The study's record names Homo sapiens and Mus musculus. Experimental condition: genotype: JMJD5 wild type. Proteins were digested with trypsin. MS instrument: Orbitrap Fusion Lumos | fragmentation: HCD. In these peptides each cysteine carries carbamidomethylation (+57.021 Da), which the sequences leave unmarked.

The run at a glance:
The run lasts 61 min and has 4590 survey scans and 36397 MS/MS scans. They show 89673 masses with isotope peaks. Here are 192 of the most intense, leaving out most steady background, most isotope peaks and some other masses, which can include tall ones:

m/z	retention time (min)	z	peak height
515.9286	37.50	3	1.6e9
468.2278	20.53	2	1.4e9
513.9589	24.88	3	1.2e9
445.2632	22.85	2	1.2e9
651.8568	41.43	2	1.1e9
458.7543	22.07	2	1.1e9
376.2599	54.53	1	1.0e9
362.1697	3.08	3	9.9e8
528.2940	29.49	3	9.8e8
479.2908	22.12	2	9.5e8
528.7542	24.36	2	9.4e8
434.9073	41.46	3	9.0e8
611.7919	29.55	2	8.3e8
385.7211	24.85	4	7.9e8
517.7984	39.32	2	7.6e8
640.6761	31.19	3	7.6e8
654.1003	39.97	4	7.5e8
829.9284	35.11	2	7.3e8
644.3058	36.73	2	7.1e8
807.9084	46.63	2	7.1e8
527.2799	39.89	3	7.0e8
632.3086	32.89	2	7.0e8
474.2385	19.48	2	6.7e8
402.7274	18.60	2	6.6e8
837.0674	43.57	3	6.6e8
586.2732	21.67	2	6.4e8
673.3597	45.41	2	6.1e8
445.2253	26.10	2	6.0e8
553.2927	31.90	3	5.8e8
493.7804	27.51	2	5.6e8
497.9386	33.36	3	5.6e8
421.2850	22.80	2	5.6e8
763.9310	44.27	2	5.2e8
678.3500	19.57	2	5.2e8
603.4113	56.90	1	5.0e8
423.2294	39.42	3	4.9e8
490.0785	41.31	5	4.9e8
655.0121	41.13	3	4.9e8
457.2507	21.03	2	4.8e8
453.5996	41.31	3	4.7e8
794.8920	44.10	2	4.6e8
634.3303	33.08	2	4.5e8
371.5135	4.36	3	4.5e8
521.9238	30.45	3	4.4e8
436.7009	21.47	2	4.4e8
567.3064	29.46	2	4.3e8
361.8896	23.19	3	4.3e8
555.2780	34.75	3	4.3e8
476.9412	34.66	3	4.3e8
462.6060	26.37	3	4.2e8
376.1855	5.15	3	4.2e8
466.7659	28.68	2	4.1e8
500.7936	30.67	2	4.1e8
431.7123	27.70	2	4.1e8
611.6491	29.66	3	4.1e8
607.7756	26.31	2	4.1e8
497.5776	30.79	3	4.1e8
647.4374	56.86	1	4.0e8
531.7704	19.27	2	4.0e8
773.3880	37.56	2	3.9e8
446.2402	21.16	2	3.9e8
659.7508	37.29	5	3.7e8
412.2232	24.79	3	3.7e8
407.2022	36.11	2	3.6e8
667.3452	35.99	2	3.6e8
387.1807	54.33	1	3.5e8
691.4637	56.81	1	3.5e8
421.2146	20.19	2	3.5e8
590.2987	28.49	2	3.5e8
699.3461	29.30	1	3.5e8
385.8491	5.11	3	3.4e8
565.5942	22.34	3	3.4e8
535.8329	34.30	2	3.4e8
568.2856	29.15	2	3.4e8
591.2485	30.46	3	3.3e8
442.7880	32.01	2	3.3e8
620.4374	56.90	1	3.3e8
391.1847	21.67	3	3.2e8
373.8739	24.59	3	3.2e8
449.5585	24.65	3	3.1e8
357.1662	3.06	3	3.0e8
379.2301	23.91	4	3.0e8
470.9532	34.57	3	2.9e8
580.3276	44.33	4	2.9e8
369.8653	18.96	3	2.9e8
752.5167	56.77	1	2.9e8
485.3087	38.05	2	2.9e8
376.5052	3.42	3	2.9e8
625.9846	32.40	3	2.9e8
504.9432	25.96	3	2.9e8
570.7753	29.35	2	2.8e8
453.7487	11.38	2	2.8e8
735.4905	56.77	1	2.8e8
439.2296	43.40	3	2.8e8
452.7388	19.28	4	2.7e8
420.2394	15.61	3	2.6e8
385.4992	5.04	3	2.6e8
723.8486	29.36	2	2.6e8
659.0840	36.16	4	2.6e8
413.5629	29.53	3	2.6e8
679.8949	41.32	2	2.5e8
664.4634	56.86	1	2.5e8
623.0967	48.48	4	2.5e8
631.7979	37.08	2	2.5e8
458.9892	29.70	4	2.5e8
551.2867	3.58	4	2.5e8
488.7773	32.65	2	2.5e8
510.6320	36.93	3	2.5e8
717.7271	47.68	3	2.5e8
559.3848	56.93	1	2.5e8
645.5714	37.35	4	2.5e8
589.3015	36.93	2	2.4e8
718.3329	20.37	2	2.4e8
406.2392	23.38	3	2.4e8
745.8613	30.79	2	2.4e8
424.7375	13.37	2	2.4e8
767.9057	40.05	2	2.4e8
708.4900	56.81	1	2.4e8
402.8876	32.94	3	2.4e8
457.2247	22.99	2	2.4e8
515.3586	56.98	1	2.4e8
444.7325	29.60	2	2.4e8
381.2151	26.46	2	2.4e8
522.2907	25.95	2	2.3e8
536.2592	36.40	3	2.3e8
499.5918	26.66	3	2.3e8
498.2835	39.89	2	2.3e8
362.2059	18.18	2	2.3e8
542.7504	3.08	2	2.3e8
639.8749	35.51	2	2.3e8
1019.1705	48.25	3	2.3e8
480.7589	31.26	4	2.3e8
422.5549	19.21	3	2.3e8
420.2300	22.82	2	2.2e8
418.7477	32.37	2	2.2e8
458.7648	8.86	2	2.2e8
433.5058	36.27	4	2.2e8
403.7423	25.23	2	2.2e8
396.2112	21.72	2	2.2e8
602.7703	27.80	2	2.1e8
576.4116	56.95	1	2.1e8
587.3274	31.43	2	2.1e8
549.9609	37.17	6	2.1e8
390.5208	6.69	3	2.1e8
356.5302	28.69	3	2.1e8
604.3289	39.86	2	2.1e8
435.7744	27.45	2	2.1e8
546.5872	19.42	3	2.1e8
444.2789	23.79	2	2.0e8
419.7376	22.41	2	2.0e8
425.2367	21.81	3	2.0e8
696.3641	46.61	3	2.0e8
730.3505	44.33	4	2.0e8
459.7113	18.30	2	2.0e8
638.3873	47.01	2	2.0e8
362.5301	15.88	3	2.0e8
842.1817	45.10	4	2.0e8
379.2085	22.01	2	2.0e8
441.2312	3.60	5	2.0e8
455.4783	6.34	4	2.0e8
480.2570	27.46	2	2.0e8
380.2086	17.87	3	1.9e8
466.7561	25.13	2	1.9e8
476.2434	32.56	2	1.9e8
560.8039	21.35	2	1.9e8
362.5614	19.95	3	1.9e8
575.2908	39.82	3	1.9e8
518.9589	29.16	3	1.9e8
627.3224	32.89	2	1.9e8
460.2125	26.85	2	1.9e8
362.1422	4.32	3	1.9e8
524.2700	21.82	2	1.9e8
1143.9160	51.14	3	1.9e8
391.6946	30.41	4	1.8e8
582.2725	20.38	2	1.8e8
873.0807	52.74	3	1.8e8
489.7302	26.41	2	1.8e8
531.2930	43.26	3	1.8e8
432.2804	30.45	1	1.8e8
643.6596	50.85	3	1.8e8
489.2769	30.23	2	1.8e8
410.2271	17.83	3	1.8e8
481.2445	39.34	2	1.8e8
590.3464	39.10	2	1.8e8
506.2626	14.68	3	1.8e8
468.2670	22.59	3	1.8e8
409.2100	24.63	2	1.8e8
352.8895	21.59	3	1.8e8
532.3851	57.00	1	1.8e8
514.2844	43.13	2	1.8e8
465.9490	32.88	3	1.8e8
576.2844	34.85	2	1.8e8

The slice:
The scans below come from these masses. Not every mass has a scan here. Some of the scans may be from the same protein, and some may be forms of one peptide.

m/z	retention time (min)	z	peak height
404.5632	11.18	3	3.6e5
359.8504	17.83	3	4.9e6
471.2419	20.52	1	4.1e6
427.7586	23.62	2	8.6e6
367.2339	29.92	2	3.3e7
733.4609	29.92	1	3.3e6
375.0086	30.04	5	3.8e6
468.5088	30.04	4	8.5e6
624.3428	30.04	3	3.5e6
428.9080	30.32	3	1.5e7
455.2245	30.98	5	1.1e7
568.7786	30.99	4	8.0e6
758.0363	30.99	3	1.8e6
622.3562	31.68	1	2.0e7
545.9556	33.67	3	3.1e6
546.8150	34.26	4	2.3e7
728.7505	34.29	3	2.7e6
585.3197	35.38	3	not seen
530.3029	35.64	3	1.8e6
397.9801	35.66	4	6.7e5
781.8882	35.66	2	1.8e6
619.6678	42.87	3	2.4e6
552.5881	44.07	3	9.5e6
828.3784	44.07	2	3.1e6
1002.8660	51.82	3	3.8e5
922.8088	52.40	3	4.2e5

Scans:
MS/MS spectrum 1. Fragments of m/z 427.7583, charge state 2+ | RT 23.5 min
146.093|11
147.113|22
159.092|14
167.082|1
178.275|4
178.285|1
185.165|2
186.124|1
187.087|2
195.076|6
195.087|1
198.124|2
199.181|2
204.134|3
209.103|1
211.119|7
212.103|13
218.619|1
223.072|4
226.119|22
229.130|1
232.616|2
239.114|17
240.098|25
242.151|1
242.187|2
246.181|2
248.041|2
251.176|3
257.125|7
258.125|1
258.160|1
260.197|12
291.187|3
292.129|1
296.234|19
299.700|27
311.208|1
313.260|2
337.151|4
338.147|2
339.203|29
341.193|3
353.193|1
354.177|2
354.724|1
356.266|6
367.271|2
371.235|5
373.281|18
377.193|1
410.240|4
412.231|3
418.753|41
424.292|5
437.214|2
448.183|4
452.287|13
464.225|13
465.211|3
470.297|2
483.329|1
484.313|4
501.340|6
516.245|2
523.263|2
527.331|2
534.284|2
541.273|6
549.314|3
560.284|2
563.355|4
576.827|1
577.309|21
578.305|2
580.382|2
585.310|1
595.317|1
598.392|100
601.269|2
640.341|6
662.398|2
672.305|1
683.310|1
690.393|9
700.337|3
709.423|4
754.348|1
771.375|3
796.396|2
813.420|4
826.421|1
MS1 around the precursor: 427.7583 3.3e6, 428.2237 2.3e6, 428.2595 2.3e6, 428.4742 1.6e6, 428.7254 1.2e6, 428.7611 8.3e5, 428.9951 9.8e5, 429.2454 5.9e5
Plausible peptides:
  QQPQLLK	confident, 99%
From: Tyrosine-protein phosphatase non-receptor type 13 (PTPN13, Q12923)
Assignments:
147.113 y1
198.124 int(QP-28)
226.119 int(QP)
229.130 a2
239.114 b2-18
240.098 b2-17
242.151 int(QL)
242.187 y2-18
251.176 y4^2
257.125 b2
260.197 y2
291.187 y5-17^2
299.700 y5^2
337.151 b3-17
339.203 int(PQL)
354.177 b3
373.281 y3
418.753 prec-18^2
452.287 int(PQLL)
464.225 b4-18
465.211 b4-17
483.329 y4-18
484.313 y4-17
501.340 y4
577.309 b5-18
595.317 b5
598.392 y5
690.393 b6-18
709.423 y6-17
Probable second peptide in the scan: IVRASNGDAWVEAHGK, charge 4, m/z 428.22; its peaks: y2 204.134, y3 341.193, y4 412.231, b5 527.331, y5 541.273, y6 640.341, b8 813.420, y7 826.421

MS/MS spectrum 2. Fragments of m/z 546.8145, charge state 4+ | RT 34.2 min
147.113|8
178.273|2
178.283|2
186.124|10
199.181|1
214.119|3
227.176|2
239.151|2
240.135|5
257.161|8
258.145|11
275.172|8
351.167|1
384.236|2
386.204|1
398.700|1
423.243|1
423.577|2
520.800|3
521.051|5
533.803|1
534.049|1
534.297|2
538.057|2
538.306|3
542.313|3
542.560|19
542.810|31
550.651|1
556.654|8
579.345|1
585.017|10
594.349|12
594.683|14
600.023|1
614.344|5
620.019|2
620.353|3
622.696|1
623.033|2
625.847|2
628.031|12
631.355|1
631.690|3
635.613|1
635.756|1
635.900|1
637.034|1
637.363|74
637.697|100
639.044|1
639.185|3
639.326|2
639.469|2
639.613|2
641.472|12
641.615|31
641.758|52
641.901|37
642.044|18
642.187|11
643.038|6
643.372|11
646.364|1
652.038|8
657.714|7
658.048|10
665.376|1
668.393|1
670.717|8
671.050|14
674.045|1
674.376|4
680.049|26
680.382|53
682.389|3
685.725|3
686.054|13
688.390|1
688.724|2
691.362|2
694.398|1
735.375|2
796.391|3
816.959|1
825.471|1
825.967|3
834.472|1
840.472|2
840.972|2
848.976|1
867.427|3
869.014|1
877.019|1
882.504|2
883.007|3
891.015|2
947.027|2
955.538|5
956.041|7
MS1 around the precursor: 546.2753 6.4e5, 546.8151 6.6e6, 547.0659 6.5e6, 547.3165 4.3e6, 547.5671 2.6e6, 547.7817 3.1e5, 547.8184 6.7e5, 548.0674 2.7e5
Plausible peptides:
  NVIGARRASWRIISSIEQK	fairly confident, 95%
From: 14-3-3 protein epsilon (YWHAE, P62258)
Assignments:
147.113 y1
186.124 a2
214.119 b2
257.161 y2-18
258.145 y2-17
275.172 y2
384.236 b7^2
386.204 y3-18
423.243 b11^3
423.577 b11^3 M+1
542.313 prec-18^4
542.560 prec-17^4
542.810 prec-17^4 M+1
556.654 b15^3
594.349 b16^3
594.683 b16^3 M+1
620.019 y16^3
620.353 y16^3 M+1
625.847 b11-17^2
637.363 b17^3
637.697 b17^3 M+1
657.714 y17^3
658.048 y17^3 M+1
680.049 b18^3
680.382 b18^3 M+1
682.389 b12-17^2
691.362 y6
825.471 b15-18^2
825.967 b15-17^2
834.472 b15^2
882.504 b16-17^2
883.007 b16-17^2 M+1
891.015 b16^2
947.027 b17-17^2
955.538 b17^2
956.041 b17^2 M+1

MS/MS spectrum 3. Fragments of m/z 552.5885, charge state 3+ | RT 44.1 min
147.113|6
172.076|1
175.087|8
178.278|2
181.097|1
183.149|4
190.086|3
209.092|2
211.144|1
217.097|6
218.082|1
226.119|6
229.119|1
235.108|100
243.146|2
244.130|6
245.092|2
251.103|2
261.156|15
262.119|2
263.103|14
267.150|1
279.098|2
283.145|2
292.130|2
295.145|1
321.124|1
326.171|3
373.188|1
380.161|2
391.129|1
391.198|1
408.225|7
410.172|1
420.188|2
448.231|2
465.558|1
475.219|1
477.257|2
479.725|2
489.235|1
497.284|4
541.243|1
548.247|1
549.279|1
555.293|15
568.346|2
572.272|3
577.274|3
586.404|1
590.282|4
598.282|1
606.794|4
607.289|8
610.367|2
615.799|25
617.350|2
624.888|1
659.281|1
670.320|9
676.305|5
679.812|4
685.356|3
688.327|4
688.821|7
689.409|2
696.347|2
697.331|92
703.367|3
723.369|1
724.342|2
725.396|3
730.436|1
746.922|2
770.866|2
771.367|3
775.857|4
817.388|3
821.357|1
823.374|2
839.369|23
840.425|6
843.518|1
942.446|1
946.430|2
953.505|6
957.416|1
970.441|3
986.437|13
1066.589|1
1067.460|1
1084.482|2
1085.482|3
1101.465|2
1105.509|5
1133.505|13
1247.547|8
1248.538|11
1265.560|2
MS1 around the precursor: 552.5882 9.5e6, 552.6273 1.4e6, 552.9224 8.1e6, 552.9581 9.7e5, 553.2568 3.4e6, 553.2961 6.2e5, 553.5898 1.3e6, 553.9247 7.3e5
Plausible peptides:
  DFYQREFDFFNK	confident, 99%
From: Phosphatidylinositol 4-kinase alpha (PI4KA, P42356) (or a close relative)
Assignments:
147.113 y1
235.108 a2
243.146 y2-18
244.130 y2-17
245.092 b2-18
261.156 y2
262.119 int(FN)
263.103 b2
267.150 int(FF-28)
292.130 int(YQ)
295.145 int(FF)
391.198 y3-17
408.225 y3
410.172 int(FDF)
420.188 b6^2
448.231 int(YQR)
548.247 int(REFD)
555.293 y4
577.274 int(YQRE)
606.794 y9-18^2
607.289 y9-17^2
615.799 y9^2
670.320 y5
688.327 y10-18^2
688.821 y10-17^2
697.331 y10^2
770.866 y11^2
771.367 y11^2 M+1
817.388 y6
821.357 b6-18
839.369 b6
946.430 y7
986.437 b7
1101.465 b8
1248.538 b9

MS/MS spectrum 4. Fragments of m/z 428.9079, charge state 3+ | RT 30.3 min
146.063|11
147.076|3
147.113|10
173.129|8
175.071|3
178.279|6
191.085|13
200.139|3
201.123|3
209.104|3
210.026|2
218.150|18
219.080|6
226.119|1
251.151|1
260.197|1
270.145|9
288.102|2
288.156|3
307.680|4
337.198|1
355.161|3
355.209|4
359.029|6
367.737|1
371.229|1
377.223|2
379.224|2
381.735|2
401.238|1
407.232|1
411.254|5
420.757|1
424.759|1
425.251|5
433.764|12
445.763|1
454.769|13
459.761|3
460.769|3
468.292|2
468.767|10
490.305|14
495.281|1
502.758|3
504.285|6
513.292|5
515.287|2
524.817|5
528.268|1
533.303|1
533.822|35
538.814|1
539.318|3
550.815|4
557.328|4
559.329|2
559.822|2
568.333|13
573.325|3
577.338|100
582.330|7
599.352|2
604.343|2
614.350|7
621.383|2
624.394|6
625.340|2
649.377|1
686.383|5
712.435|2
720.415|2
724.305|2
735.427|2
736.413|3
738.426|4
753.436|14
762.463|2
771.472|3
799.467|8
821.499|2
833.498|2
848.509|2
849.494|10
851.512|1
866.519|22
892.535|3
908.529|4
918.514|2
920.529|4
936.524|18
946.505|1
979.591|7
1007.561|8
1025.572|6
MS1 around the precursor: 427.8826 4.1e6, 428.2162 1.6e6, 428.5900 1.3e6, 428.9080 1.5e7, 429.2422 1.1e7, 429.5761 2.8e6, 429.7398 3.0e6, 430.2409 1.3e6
Plausible peptides:
  MSSLLERLHAK	confident, 99%
From: Mediator of RNA polymerase II transcription subunit 1 (MED1, Q15648)
Assignments:
147.076 int(SS-28)
147.113 y1
175.071 int(SS)
191.085 a2
200.139 y2-18
201.123 y2-17
209.104 int(HA)
218.150 y2
219.080 b2
251.151 int(LH)
270.145 int(SSL-18)
288.102 b3-18
288.156 int(SSL)
337.198 y3-18
355.209 y3
377.223 y6^2
401.238 int(SSLL)
424.759 y7-18^2
425.251 y7-17^2
433.764 y7^2
468.292 y4
490.305 y8^2
524.817 y9-18^2
533.822 y9^2
568.333 y10-18^2
577.338 y10^2
624.394 y5
735.427 y6-18
736.413 y6-17
753.436 y6
848.509 y7-18
849.494 y7-17
866.519 y7

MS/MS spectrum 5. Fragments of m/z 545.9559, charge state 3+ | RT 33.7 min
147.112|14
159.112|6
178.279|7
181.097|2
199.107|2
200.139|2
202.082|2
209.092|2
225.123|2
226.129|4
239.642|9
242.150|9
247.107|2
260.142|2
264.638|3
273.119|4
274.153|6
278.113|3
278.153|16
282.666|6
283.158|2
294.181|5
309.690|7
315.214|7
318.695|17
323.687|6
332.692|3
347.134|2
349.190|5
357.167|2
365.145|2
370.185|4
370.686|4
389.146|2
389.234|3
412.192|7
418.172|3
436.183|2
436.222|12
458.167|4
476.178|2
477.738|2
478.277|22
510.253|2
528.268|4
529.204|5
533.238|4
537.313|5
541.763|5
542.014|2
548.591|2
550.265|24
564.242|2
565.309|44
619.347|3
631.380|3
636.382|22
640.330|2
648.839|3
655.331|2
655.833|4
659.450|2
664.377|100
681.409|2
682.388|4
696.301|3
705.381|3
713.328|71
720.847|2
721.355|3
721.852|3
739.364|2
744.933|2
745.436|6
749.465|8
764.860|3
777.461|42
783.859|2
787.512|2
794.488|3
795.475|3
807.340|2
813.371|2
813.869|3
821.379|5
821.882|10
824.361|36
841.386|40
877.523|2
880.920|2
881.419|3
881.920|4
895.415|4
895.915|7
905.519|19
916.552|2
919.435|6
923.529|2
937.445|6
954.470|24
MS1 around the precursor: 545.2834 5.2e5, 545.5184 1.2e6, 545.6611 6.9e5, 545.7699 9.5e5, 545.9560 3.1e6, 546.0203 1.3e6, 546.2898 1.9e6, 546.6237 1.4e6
Plausible peptides:
  EPLRSVLQYNSAMK	confident, 99%
From: Phosphatidylinositol 4-kinase alpha (PI4KA, P42356)
Assignments:
147.112 y1
199.107 a2
202.082 int(NS)
209.092 b2-18
239.642 b4-18^2
242.150 int(LQ)
260.142 y2-18
273.119 int(NSA)
278.113 int(YN)
278.153 y2
283.158 b5-18^2
332.692 b6-18^2
347.134 int(YNS-18)
349.190 y3
357.167 y6^2
365.145 int(YNS)
389.234 b7-18^2
412.192 y7-18^2
436.183 int(YNSA)
436.222 y4
477.738 y8^2
478.277 b4-18
533.238 y5-17
550.265 y5
565.309 b5-18
640.330 y11-17^2
648.839 y11^2
664.377 b6-18
682.388 b6
696.301 y6-17
705.381 y12^2
713.328 y6
777.461 b7-18
795.475 b7
824.361 y7-17
841.386 y7
905.519 b8-18
923.529 b8
937.445 y8-17
954.470 y8

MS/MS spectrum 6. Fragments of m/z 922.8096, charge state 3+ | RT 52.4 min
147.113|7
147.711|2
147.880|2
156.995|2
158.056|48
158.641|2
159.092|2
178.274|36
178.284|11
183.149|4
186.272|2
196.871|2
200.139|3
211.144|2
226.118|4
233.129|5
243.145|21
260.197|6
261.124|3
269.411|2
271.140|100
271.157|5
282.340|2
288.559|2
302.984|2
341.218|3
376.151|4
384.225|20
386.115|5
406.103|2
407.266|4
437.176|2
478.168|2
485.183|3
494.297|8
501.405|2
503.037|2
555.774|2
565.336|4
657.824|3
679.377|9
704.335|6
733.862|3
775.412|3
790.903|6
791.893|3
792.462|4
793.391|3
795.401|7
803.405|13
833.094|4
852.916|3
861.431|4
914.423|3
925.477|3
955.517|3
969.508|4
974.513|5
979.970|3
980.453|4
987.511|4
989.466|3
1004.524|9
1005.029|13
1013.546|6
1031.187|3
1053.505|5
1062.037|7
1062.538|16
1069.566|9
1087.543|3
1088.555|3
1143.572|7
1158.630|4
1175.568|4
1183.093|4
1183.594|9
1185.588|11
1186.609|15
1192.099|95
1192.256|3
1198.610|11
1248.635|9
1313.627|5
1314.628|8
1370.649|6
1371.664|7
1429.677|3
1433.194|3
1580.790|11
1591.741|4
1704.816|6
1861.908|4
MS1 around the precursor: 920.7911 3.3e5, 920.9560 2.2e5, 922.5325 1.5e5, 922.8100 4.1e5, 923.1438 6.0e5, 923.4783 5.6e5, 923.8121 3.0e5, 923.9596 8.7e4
Plausible peptides:
  (+43.01)-NILPYDATRVPLGDEGGYINASFIK	fairly confident, 90%
From: Tyrosine-protein phosphatase non-receptor type 13 (PTPN13, Q12923)
Assignments:
147.113 y1
158.056 b1
183.149 int(LP-28)
211.144 int(LP)
233.129 int(PY-28)
243.145 a2
260.197 y2
261.124 int(PY)
271.140 b2
376.151 int(PYD)
384.225 b3
407.266 y3
494.297 y4
565.336 y5
679.377 y6
704.335 int(PYDATR)
733.862 y14-17^2
790.903 y15^2
792.462 y7
914.423 b8-17
955.517 y8
1004.524 y19^2
1005.029 y19^2 M+1
1062.037 y20^2
1062.538 y20^2 M+1
1069.566 y10
1087.543 b9
1088.555 b9 M+1
1143.572 y21^2
1158.630 a10
1183.093 y22-18^2
1183.594 y22-17^2
1186.609 b10
1192.099 y22^2
1198.610 y11
1248.635 y23^2
1313.627 y12
1370.649 y13
1371.664 y13 M+1
1580.790 y15

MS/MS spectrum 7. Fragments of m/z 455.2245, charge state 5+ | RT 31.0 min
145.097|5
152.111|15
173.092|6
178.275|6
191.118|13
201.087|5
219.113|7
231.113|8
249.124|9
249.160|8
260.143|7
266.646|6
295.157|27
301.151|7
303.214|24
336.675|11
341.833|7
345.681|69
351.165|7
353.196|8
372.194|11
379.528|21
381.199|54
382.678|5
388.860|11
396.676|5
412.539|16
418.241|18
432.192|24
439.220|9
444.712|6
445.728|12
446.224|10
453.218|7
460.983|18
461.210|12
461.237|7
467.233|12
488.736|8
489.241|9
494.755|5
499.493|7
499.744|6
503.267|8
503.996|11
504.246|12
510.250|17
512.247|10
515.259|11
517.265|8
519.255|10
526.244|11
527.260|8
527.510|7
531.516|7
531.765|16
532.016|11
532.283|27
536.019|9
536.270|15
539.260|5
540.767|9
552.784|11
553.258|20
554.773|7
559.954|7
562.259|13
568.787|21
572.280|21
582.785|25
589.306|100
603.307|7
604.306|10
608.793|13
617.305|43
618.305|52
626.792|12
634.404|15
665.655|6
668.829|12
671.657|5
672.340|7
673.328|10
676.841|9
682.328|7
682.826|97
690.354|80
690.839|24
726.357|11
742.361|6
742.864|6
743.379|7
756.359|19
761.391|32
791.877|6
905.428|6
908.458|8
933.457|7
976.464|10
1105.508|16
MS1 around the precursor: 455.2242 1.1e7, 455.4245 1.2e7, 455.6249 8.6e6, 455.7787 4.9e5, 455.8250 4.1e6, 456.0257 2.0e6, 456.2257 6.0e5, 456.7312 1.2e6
Plausible peptides:
  MKGDYHRYLAEFATGNDRK	confident, 99%
From: 14-3-3 protein epsilon (YWHAE, P62258)
Assignments:
145.097 int(AT-28)
152.111 y2^2
173.092 int(AT)
191.118 int(FA-28)
201.087 int(AE)
219.113 int(FA)
260.143 b2
266.646 y4^2
295.157 y5^2
301.151 int(KGD)
303.214 y2
336.675 y6-18^2
345.681 y6^2
351.165 b8^3
372.194 y7-18^2
381.199 y7^2
388.860 b9^3
412.539 b10^3
418.241 y3
432.192 b4
444.712 b7^2
445.728 y8-18^2
446.224 y8-17^2
461.237 int(LAEF)
510.250 y9-18^2
515.259 y4-17
519.255 y9^2
526.244 b8^2
532.283 y4
554.773 y10^2
559.954 y14^3
572.280 y5-17
582.785 b9^2
589.306 y5
618.305 b10^2
671.657 y17^3
672.340 y6-18
673.328 y6-17
682.826 b11^2
690.354 y6
743.379 y7-18
756.359 b12^2
761.391 y7
791.877 b13^2
908.458 y8

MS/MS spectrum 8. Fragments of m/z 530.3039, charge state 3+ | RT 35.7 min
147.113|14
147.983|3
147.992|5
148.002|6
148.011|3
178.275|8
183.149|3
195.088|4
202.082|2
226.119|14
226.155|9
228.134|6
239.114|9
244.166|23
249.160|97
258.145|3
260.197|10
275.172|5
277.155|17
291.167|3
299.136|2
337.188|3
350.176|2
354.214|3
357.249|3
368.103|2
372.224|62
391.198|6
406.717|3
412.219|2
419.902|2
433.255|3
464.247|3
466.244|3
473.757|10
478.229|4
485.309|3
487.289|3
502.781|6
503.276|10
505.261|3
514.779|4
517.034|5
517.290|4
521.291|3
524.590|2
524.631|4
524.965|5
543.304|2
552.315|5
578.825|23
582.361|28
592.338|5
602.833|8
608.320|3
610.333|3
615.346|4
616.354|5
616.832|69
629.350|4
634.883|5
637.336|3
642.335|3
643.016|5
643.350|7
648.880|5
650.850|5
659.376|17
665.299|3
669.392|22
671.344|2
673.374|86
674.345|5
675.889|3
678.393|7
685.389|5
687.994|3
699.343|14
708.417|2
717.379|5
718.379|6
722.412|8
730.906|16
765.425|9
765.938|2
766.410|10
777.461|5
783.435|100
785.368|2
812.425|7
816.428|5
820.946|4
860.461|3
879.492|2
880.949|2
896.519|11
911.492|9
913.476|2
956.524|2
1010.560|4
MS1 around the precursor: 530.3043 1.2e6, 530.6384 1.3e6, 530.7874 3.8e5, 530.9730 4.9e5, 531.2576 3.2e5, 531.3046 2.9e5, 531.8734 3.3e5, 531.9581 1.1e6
Plausible peptides:
  RFQAIISRMELPK	fairly confident, 90%
  RFQALISRMELPK	doubtful, 5%
From: Cryptochrome-2 (CRY2, Q49AN0)
Assignments for the leading candidate:
147.113 y1
226.155 y2-18
244.166 y2
357.249 y3
503.276 b4
524.631 prec-17^3
524.965 prec-17^3 M+1
543.304 b9-18^2
552.315 b9^2
608.320 b10-17^2
616.354 b5
616.832 b10^2
673.374 b11^2
860.461 y7
956.524 y8-17

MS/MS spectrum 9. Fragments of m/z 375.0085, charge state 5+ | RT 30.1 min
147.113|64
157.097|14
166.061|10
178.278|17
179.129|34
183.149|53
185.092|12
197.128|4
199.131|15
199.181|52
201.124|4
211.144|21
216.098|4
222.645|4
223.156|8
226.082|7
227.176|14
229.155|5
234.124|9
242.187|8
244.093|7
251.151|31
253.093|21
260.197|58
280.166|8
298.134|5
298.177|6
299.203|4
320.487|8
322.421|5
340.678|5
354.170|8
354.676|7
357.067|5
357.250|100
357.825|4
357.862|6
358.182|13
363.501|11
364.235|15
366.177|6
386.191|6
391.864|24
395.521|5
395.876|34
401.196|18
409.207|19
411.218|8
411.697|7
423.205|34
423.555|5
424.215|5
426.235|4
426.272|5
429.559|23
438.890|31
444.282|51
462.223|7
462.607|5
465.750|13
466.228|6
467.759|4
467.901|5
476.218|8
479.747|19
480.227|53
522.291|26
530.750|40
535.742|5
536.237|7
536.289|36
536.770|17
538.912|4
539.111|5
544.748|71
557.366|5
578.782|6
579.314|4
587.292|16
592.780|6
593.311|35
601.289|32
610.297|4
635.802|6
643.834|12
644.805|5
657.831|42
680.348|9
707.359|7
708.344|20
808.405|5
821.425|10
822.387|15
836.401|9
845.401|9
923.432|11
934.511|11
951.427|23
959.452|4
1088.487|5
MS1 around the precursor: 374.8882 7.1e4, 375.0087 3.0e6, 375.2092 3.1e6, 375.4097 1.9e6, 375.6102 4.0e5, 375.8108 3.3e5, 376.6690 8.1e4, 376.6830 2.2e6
Plausible peptides:
  ILHDADRIHNELSPLK	confident, 99%
From: Phosphatidylinositol 4-kinase alpha (PI4KA, P42356)
Assignments:
147.113 y1
179.129 y3^2
199.181 a2
222.645 y4^2
227.176 b2
242.187 y2-18
260.197 y2
280.166 int(LSP-18)
298.177 int(LSP)
357.250 y3
357.862 b9^3
364.235 b3
366.177 int(LHD)
395.876 b10^3
411.218 b7^2
426.272 y4-18
438.890 b11^3
444.282 y4
467.759 b8^2
536.289 b9^2
557.366 y5
593.311 b10^2
657.831 b11^2
821.425 b7
934.511 b8

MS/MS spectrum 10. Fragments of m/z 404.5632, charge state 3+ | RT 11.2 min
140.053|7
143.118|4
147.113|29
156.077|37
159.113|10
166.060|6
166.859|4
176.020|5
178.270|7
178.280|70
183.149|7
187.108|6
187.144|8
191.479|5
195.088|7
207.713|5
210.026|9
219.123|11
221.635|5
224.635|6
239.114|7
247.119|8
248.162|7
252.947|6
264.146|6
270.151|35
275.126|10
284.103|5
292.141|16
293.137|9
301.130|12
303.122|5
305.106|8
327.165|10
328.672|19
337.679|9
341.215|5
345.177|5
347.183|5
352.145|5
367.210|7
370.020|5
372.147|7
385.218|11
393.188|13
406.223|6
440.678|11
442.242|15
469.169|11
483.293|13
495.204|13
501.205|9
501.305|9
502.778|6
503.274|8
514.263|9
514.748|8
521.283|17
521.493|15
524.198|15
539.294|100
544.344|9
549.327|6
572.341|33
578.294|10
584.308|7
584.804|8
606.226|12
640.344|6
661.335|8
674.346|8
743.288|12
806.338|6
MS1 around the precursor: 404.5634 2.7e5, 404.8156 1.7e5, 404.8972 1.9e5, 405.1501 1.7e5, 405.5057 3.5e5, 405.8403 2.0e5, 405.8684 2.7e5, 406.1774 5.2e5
Plausible peptides:
  KVSVSATPGHTK	confident, 99%
From: Large subunit GTPase 1 homolog (LSG1, Q9H089)
Assignments:
147.113 y1
248.162 y2
270.151 y5^2
292.141 int(PGH)
327.165 int(ATPG)
345.177 int(SVSA)
347.183 y7-18^2
367.210 y3-18
385.218 y3
393.188 int(TPGH)
442.242 y4
483.293 b5-18
501.305 b5
521.283 y5-18
539.294 y5
544.344 a6
572.341 b6
640.344 y6

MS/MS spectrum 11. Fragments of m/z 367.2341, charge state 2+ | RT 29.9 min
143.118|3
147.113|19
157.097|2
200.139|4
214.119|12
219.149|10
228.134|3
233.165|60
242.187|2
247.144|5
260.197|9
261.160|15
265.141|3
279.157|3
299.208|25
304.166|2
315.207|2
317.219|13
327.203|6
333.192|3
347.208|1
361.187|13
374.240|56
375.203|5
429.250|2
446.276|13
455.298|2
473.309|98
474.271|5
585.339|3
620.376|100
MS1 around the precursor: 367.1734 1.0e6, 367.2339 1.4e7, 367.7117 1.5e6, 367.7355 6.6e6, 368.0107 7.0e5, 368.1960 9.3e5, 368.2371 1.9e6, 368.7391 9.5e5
Plausible peptides:
  IFVGGIK	fairly confident, 90%
Assignments:
147.113 y1
157.097 int(VG)
214.119 int(VGG)
219.149 int(FV-28)
228.134 int(GGI)
233.165 a2
242.187 y2-18
247.144 int(FV)
260.197 y2
261.160 b2
299.208 y3-18
304.166 int(FVG)
317.219 y3
327.203 int(VGGI)
361.187 int(FVGG)
374.240 y4
446.276 a5
473.309 y5
474.271 b5
620.376 y6

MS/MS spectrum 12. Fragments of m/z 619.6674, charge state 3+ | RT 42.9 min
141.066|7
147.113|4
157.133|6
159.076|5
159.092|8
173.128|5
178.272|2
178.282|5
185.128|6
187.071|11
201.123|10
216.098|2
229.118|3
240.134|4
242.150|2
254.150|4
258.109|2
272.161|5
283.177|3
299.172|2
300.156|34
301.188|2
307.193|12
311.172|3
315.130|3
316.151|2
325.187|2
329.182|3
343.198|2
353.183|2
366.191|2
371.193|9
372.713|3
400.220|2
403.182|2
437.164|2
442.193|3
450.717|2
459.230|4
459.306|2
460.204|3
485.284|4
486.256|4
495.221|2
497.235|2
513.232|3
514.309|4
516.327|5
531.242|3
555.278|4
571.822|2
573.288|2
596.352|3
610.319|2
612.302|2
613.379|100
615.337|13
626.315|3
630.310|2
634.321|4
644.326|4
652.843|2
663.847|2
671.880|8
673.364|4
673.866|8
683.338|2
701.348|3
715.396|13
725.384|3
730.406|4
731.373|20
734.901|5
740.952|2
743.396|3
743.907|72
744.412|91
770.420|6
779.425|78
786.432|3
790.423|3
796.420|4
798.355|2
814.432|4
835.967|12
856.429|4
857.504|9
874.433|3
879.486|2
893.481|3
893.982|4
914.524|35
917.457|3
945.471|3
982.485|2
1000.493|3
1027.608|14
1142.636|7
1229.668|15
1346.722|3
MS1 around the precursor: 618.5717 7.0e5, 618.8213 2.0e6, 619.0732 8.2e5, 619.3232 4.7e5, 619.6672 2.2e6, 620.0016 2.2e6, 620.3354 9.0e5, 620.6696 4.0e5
Plausible peptides:
  ADIAGSISDLGLMPGGRVK	confident, 99%
From: Cytoplasmic dynein 2 intermediate chain 1 (DYNC2I1, Q8WVS4)
Assignments:
147.113 y1
157.133 int(IA-28)
159.076 a2
173.128 int(SI-28)
185.128 int(IA)
187.071 b2
201.123 int(SI)
216.098 int(AGS)
229.118 int(DI)
242.150 int(IAG)
272.161 a3
300.156 b3
307.193 y6^2
316.151 int(ISD)
329.182 int(IAGS)
343.198 a4
353.183 b4-18
371.193 b4
372.713 y7^2
403.182 int(SISD)
459.306 y4
497.235 b6-18
514.309 y10^2
516.327 y5
571.822 y11^2
596.352 y6-17
610.319 b7-18
613.379 y6
615.337 y12^2
671.880 y13^2
715.396 y14^2
734.901 y15-18^2
743.907 y15^2
744.412 y15^2 M+1
770.420 y16-18^2
779.425 y16^2
835.967 y17^2
857.504 y8
893.481 y18^2
893.982 y18^2 M+1
914.524 y9
982.485 b11-18
1000.493 b11
1027.608 y10
1142.636 y11
1229.668 y12

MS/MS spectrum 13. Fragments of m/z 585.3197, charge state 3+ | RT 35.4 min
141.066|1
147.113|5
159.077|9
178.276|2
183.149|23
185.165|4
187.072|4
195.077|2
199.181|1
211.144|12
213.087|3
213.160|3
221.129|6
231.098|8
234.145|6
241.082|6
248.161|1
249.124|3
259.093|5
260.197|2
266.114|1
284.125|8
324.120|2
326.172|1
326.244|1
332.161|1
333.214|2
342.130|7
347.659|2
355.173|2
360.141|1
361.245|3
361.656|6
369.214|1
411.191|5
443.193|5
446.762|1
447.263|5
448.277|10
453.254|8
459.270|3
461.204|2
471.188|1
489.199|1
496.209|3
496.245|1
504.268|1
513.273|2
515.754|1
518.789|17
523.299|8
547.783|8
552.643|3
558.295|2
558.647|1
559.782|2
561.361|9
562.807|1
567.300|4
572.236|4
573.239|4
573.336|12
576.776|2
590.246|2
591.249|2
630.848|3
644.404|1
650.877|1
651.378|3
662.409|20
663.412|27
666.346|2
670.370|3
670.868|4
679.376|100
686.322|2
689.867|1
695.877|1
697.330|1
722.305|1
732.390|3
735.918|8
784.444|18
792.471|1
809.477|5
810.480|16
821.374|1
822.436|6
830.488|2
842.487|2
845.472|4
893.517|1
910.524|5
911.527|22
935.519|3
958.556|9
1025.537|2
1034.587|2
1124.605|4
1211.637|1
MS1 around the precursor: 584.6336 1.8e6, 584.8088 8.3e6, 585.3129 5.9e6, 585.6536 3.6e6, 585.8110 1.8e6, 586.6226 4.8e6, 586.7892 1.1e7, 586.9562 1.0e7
Plausible peptides:
  DAPLPDGRSLQGTLVSK	confident, 99%
From: Mediator of RNA polymerase II transcription subunit 1 (MED1, Q15648)
Assignments:
147.113 y1
159.077 a2
187.072 b2
234.145 y2
266.114 b3-18
284.125 b3
326.172 int(LPD)
333.214 y3
523.299 y15^3
573.336 y11^2
630.848 y12^2
670.370 y13-18^2
670.868 y13-17^2
679.376 y13^2
735.918 y14^2
784.444 y15^2
Probable second peptide in the scan: EETFTLSTIK, charge 2, m/z 584.81; its peaks: b2 259.093, y2 260.197, b3 360.141, y3 361.245, y4 448.277, y5 561.361, y6 662.409, y7 809.477, y8 910.524

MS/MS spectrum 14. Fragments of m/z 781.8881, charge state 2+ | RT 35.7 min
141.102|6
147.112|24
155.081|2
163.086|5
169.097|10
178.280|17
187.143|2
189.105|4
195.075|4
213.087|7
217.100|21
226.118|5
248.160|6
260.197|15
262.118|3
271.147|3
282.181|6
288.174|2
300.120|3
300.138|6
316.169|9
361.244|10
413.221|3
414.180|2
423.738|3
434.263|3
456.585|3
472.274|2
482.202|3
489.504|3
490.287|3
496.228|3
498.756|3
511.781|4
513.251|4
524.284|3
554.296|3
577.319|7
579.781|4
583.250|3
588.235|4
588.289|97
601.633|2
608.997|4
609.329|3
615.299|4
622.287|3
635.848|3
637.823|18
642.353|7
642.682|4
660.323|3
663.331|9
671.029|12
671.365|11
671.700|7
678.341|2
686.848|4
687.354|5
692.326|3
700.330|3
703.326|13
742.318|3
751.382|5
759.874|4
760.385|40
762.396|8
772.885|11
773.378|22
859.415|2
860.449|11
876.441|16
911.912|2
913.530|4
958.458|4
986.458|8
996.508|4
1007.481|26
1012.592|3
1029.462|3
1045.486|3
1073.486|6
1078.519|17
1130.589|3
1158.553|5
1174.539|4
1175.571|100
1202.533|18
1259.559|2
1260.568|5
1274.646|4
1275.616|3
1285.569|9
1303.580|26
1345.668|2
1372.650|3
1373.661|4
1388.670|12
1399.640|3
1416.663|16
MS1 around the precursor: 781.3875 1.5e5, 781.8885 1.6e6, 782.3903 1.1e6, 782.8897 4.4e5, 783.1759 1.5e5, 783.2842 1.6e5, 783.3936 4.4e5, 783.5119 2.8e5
Plausible peptides:
  (+43.01)-FNQNRPWSETIK	fairly confident, 90%
From: Mediator of RNA polymerase II transcription subunit 1 (MED1, Q15648)
Assignments:
147.112 y1
163.086 a1
260.197 y2
361.244 y3
472.274 y4-18
490.287 y4
513.251 int(NQNR)
577.319 y5
678.341 y11-17^2
686.848 y11^2
687.354 y11^2 M+1
703.326 b5
772.885 prec-18^2
773.378 prec-17^2
860.449 y7
958.458 a7
986.458 b7
1073.486 b8
1130.589 y9
1174.539 a9
1202.533 b9
1285.569 b10-18
1303.580 b10
1388.670 a11
1399.640 b11-17
1416.663 b11

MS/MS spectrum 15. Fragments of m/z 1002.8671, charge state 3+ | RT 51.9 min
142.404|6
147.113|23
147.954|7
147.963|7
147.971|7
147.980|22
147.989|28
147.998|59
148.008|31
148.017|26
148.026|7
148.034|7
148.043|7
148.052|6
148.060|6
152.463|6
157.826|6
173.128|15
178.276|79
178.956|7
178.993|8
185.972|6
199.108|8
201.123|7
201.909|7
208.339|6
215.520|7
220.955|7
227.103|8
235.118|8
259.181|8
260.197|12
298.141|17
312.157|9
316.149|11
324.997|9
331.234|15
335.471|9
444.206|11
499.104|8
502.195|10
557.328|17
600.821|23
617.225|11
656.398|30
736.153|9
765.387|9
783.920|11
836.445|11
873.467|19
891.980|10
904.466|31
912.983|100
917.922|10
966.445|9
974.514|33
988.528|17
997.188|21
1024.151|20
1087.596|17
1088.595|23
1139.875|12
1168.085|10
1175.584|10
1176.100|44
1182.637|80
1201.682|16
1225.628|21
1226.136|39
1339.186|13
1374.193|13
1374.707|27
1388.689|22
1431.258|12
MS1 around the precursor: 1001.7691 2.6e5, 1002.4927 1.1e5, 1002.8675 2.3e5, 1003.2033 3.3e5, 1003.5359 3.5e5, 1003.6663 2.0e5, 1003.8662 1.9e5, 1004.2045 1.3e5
Plausible peptides: unidentified

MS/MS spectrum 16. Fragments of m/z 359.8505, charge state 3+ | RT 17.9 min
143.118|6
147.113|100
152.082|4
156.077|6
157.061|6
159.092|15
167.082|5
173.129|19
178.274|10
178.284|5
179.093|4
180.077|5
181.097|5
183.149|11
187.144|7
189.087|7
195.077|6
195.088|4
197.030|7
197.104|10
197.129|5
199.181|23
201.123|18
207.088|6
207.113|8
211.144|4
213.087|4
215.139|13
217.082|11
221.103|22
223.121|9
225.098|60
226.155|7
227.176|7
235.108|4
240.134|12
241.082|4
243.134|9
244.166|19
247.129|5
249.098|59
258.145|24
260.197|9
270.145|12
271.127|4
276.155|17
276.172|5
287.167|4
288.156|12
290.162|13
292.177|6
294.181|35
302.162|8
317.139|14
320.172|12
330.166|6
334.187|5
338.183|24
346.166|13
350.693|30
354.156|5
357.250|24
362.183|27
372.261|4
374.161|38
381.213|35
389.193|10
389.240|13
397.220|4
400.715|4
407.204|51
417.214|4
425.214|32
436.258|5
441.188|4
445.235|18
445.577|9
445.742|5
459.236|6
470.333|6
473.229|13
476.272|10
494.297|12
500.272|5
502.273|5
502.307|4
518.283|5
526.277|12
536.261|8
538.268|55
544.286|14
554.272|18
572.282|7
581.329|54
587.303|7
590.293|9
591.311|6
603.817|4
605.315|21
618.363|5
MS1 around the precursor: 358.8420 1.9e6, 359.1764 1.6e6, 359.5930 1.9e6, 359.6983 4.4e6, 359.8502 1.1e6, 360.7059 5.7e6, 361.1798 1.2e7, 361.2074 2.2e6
Plausible peptides:
  RCGVSELEK	confident, 99%
From: Phosphatidylinositol 4-kinase alpha (PI4KA, P42356) (or a close relative)
Assignments:
147.113 y1
258.145 y2-18
276.155 y2
317.139 b2
346.166 a3
374.161 b3
389.240 y3
445.235 a4
473.229 b4
500.272 y4-18
518.283 y4
587.303 y5-18
605.315 y5

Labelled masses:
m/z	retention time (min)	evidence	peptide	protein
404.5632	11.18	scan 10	KVSVSATPGHTK	LSG1
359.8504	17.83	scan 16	RCGVSELEK	PI4KA (or a close relative)
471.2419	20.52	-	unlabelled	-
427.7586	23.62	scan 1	QQPQLLK	PTPN13
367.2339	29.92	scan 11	IFVGGIK	-
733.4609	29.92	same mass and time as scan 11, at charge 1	IFVGGIK	-
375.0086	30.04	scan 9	ILHDADRIHNELSPLK	PI4KA
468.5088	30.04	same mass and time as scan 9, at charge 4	ILHDADRIHNELSPLK	PI4KA
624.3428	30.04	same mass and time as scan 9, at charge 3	ILHDADRIHNELSPLK	PI4KA
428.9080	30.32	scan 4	MSSLLERLHAK	MED1
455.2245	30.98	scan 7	MKGDYHRYLAEFATGNDRK	YWHAE
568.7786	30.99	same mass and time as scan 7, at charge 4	MKGDYHRYLAEFATGNDRK	YWHAE
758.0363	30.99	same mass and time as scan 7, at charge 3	MKGDYHRYLAEFATGNDRK	YWHAE
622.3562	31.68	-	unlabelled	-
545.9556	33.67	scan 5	EPLRSVLQYNSAMK	PI4KA
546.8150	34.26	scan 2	NVIGARRASWRIISSIEQK	YWHAE
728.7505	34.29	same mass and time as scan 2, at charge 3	NVIGARRASWRIISSIEQK	YWHAE
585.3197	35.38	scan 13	DAPLPDGRSLQGTLVSK	MED1
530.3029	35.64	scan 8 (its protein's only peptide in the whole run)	RFQAIISRMELPK	CRY2 (rests on one peptide)
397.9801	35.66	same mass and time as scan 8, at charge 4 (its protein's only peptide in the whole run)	RFQAIISRMELPK	CRY2 (rests on one peptide)
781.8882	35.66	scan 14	(+43.01)-FNQNRPWSETIK	MED1
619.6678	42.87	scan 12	ADIAGSISDLGLMPGGRVK	DYNC2I1
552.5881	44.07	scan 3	DFYQREFDFFNK	PI4KA (or a close relative)
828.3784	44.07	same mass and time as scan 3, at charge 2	DFYQREFDFFNK	PI4KA (or a close relative)
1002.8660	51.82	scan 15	unlabelled	-
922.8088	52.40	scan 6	(+43.01)-NILPYDATRVPLGDEGGYINASFIK	PTPN13

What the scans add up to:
- Scans 1 and 6: 2 peptides of Tyrosine-protein phosphatase non-receptor type 13 (PTPN13, Q12923). These scans cover residues 2245-2269 and 2479-2485 of its 2485 residues.
- Scans 2 and 7: 2 peptides of 14-3-3 protein epsilon (YWHAE, P62258). These scans cover residues 51-69 and 124-142 of its 255 residues.
- Scans 3, 5, 9 and 16: 4 peptides of Phosphatidylinositol 4-kinase alpha (PI4KA, P42356). These scans cover residues 417-432, 839-852, 1729-1740 and 1811-1819 of its 2102 residues. 2 of the peptides could also come from a close relative.
- Scans 4, 13 and 14: 3 peptides of Mediator of RNA polymerase II transcription subunit 1 (MED1, Q15648). These scans cover residues 16-38 and 379-395 of its 1581 residues.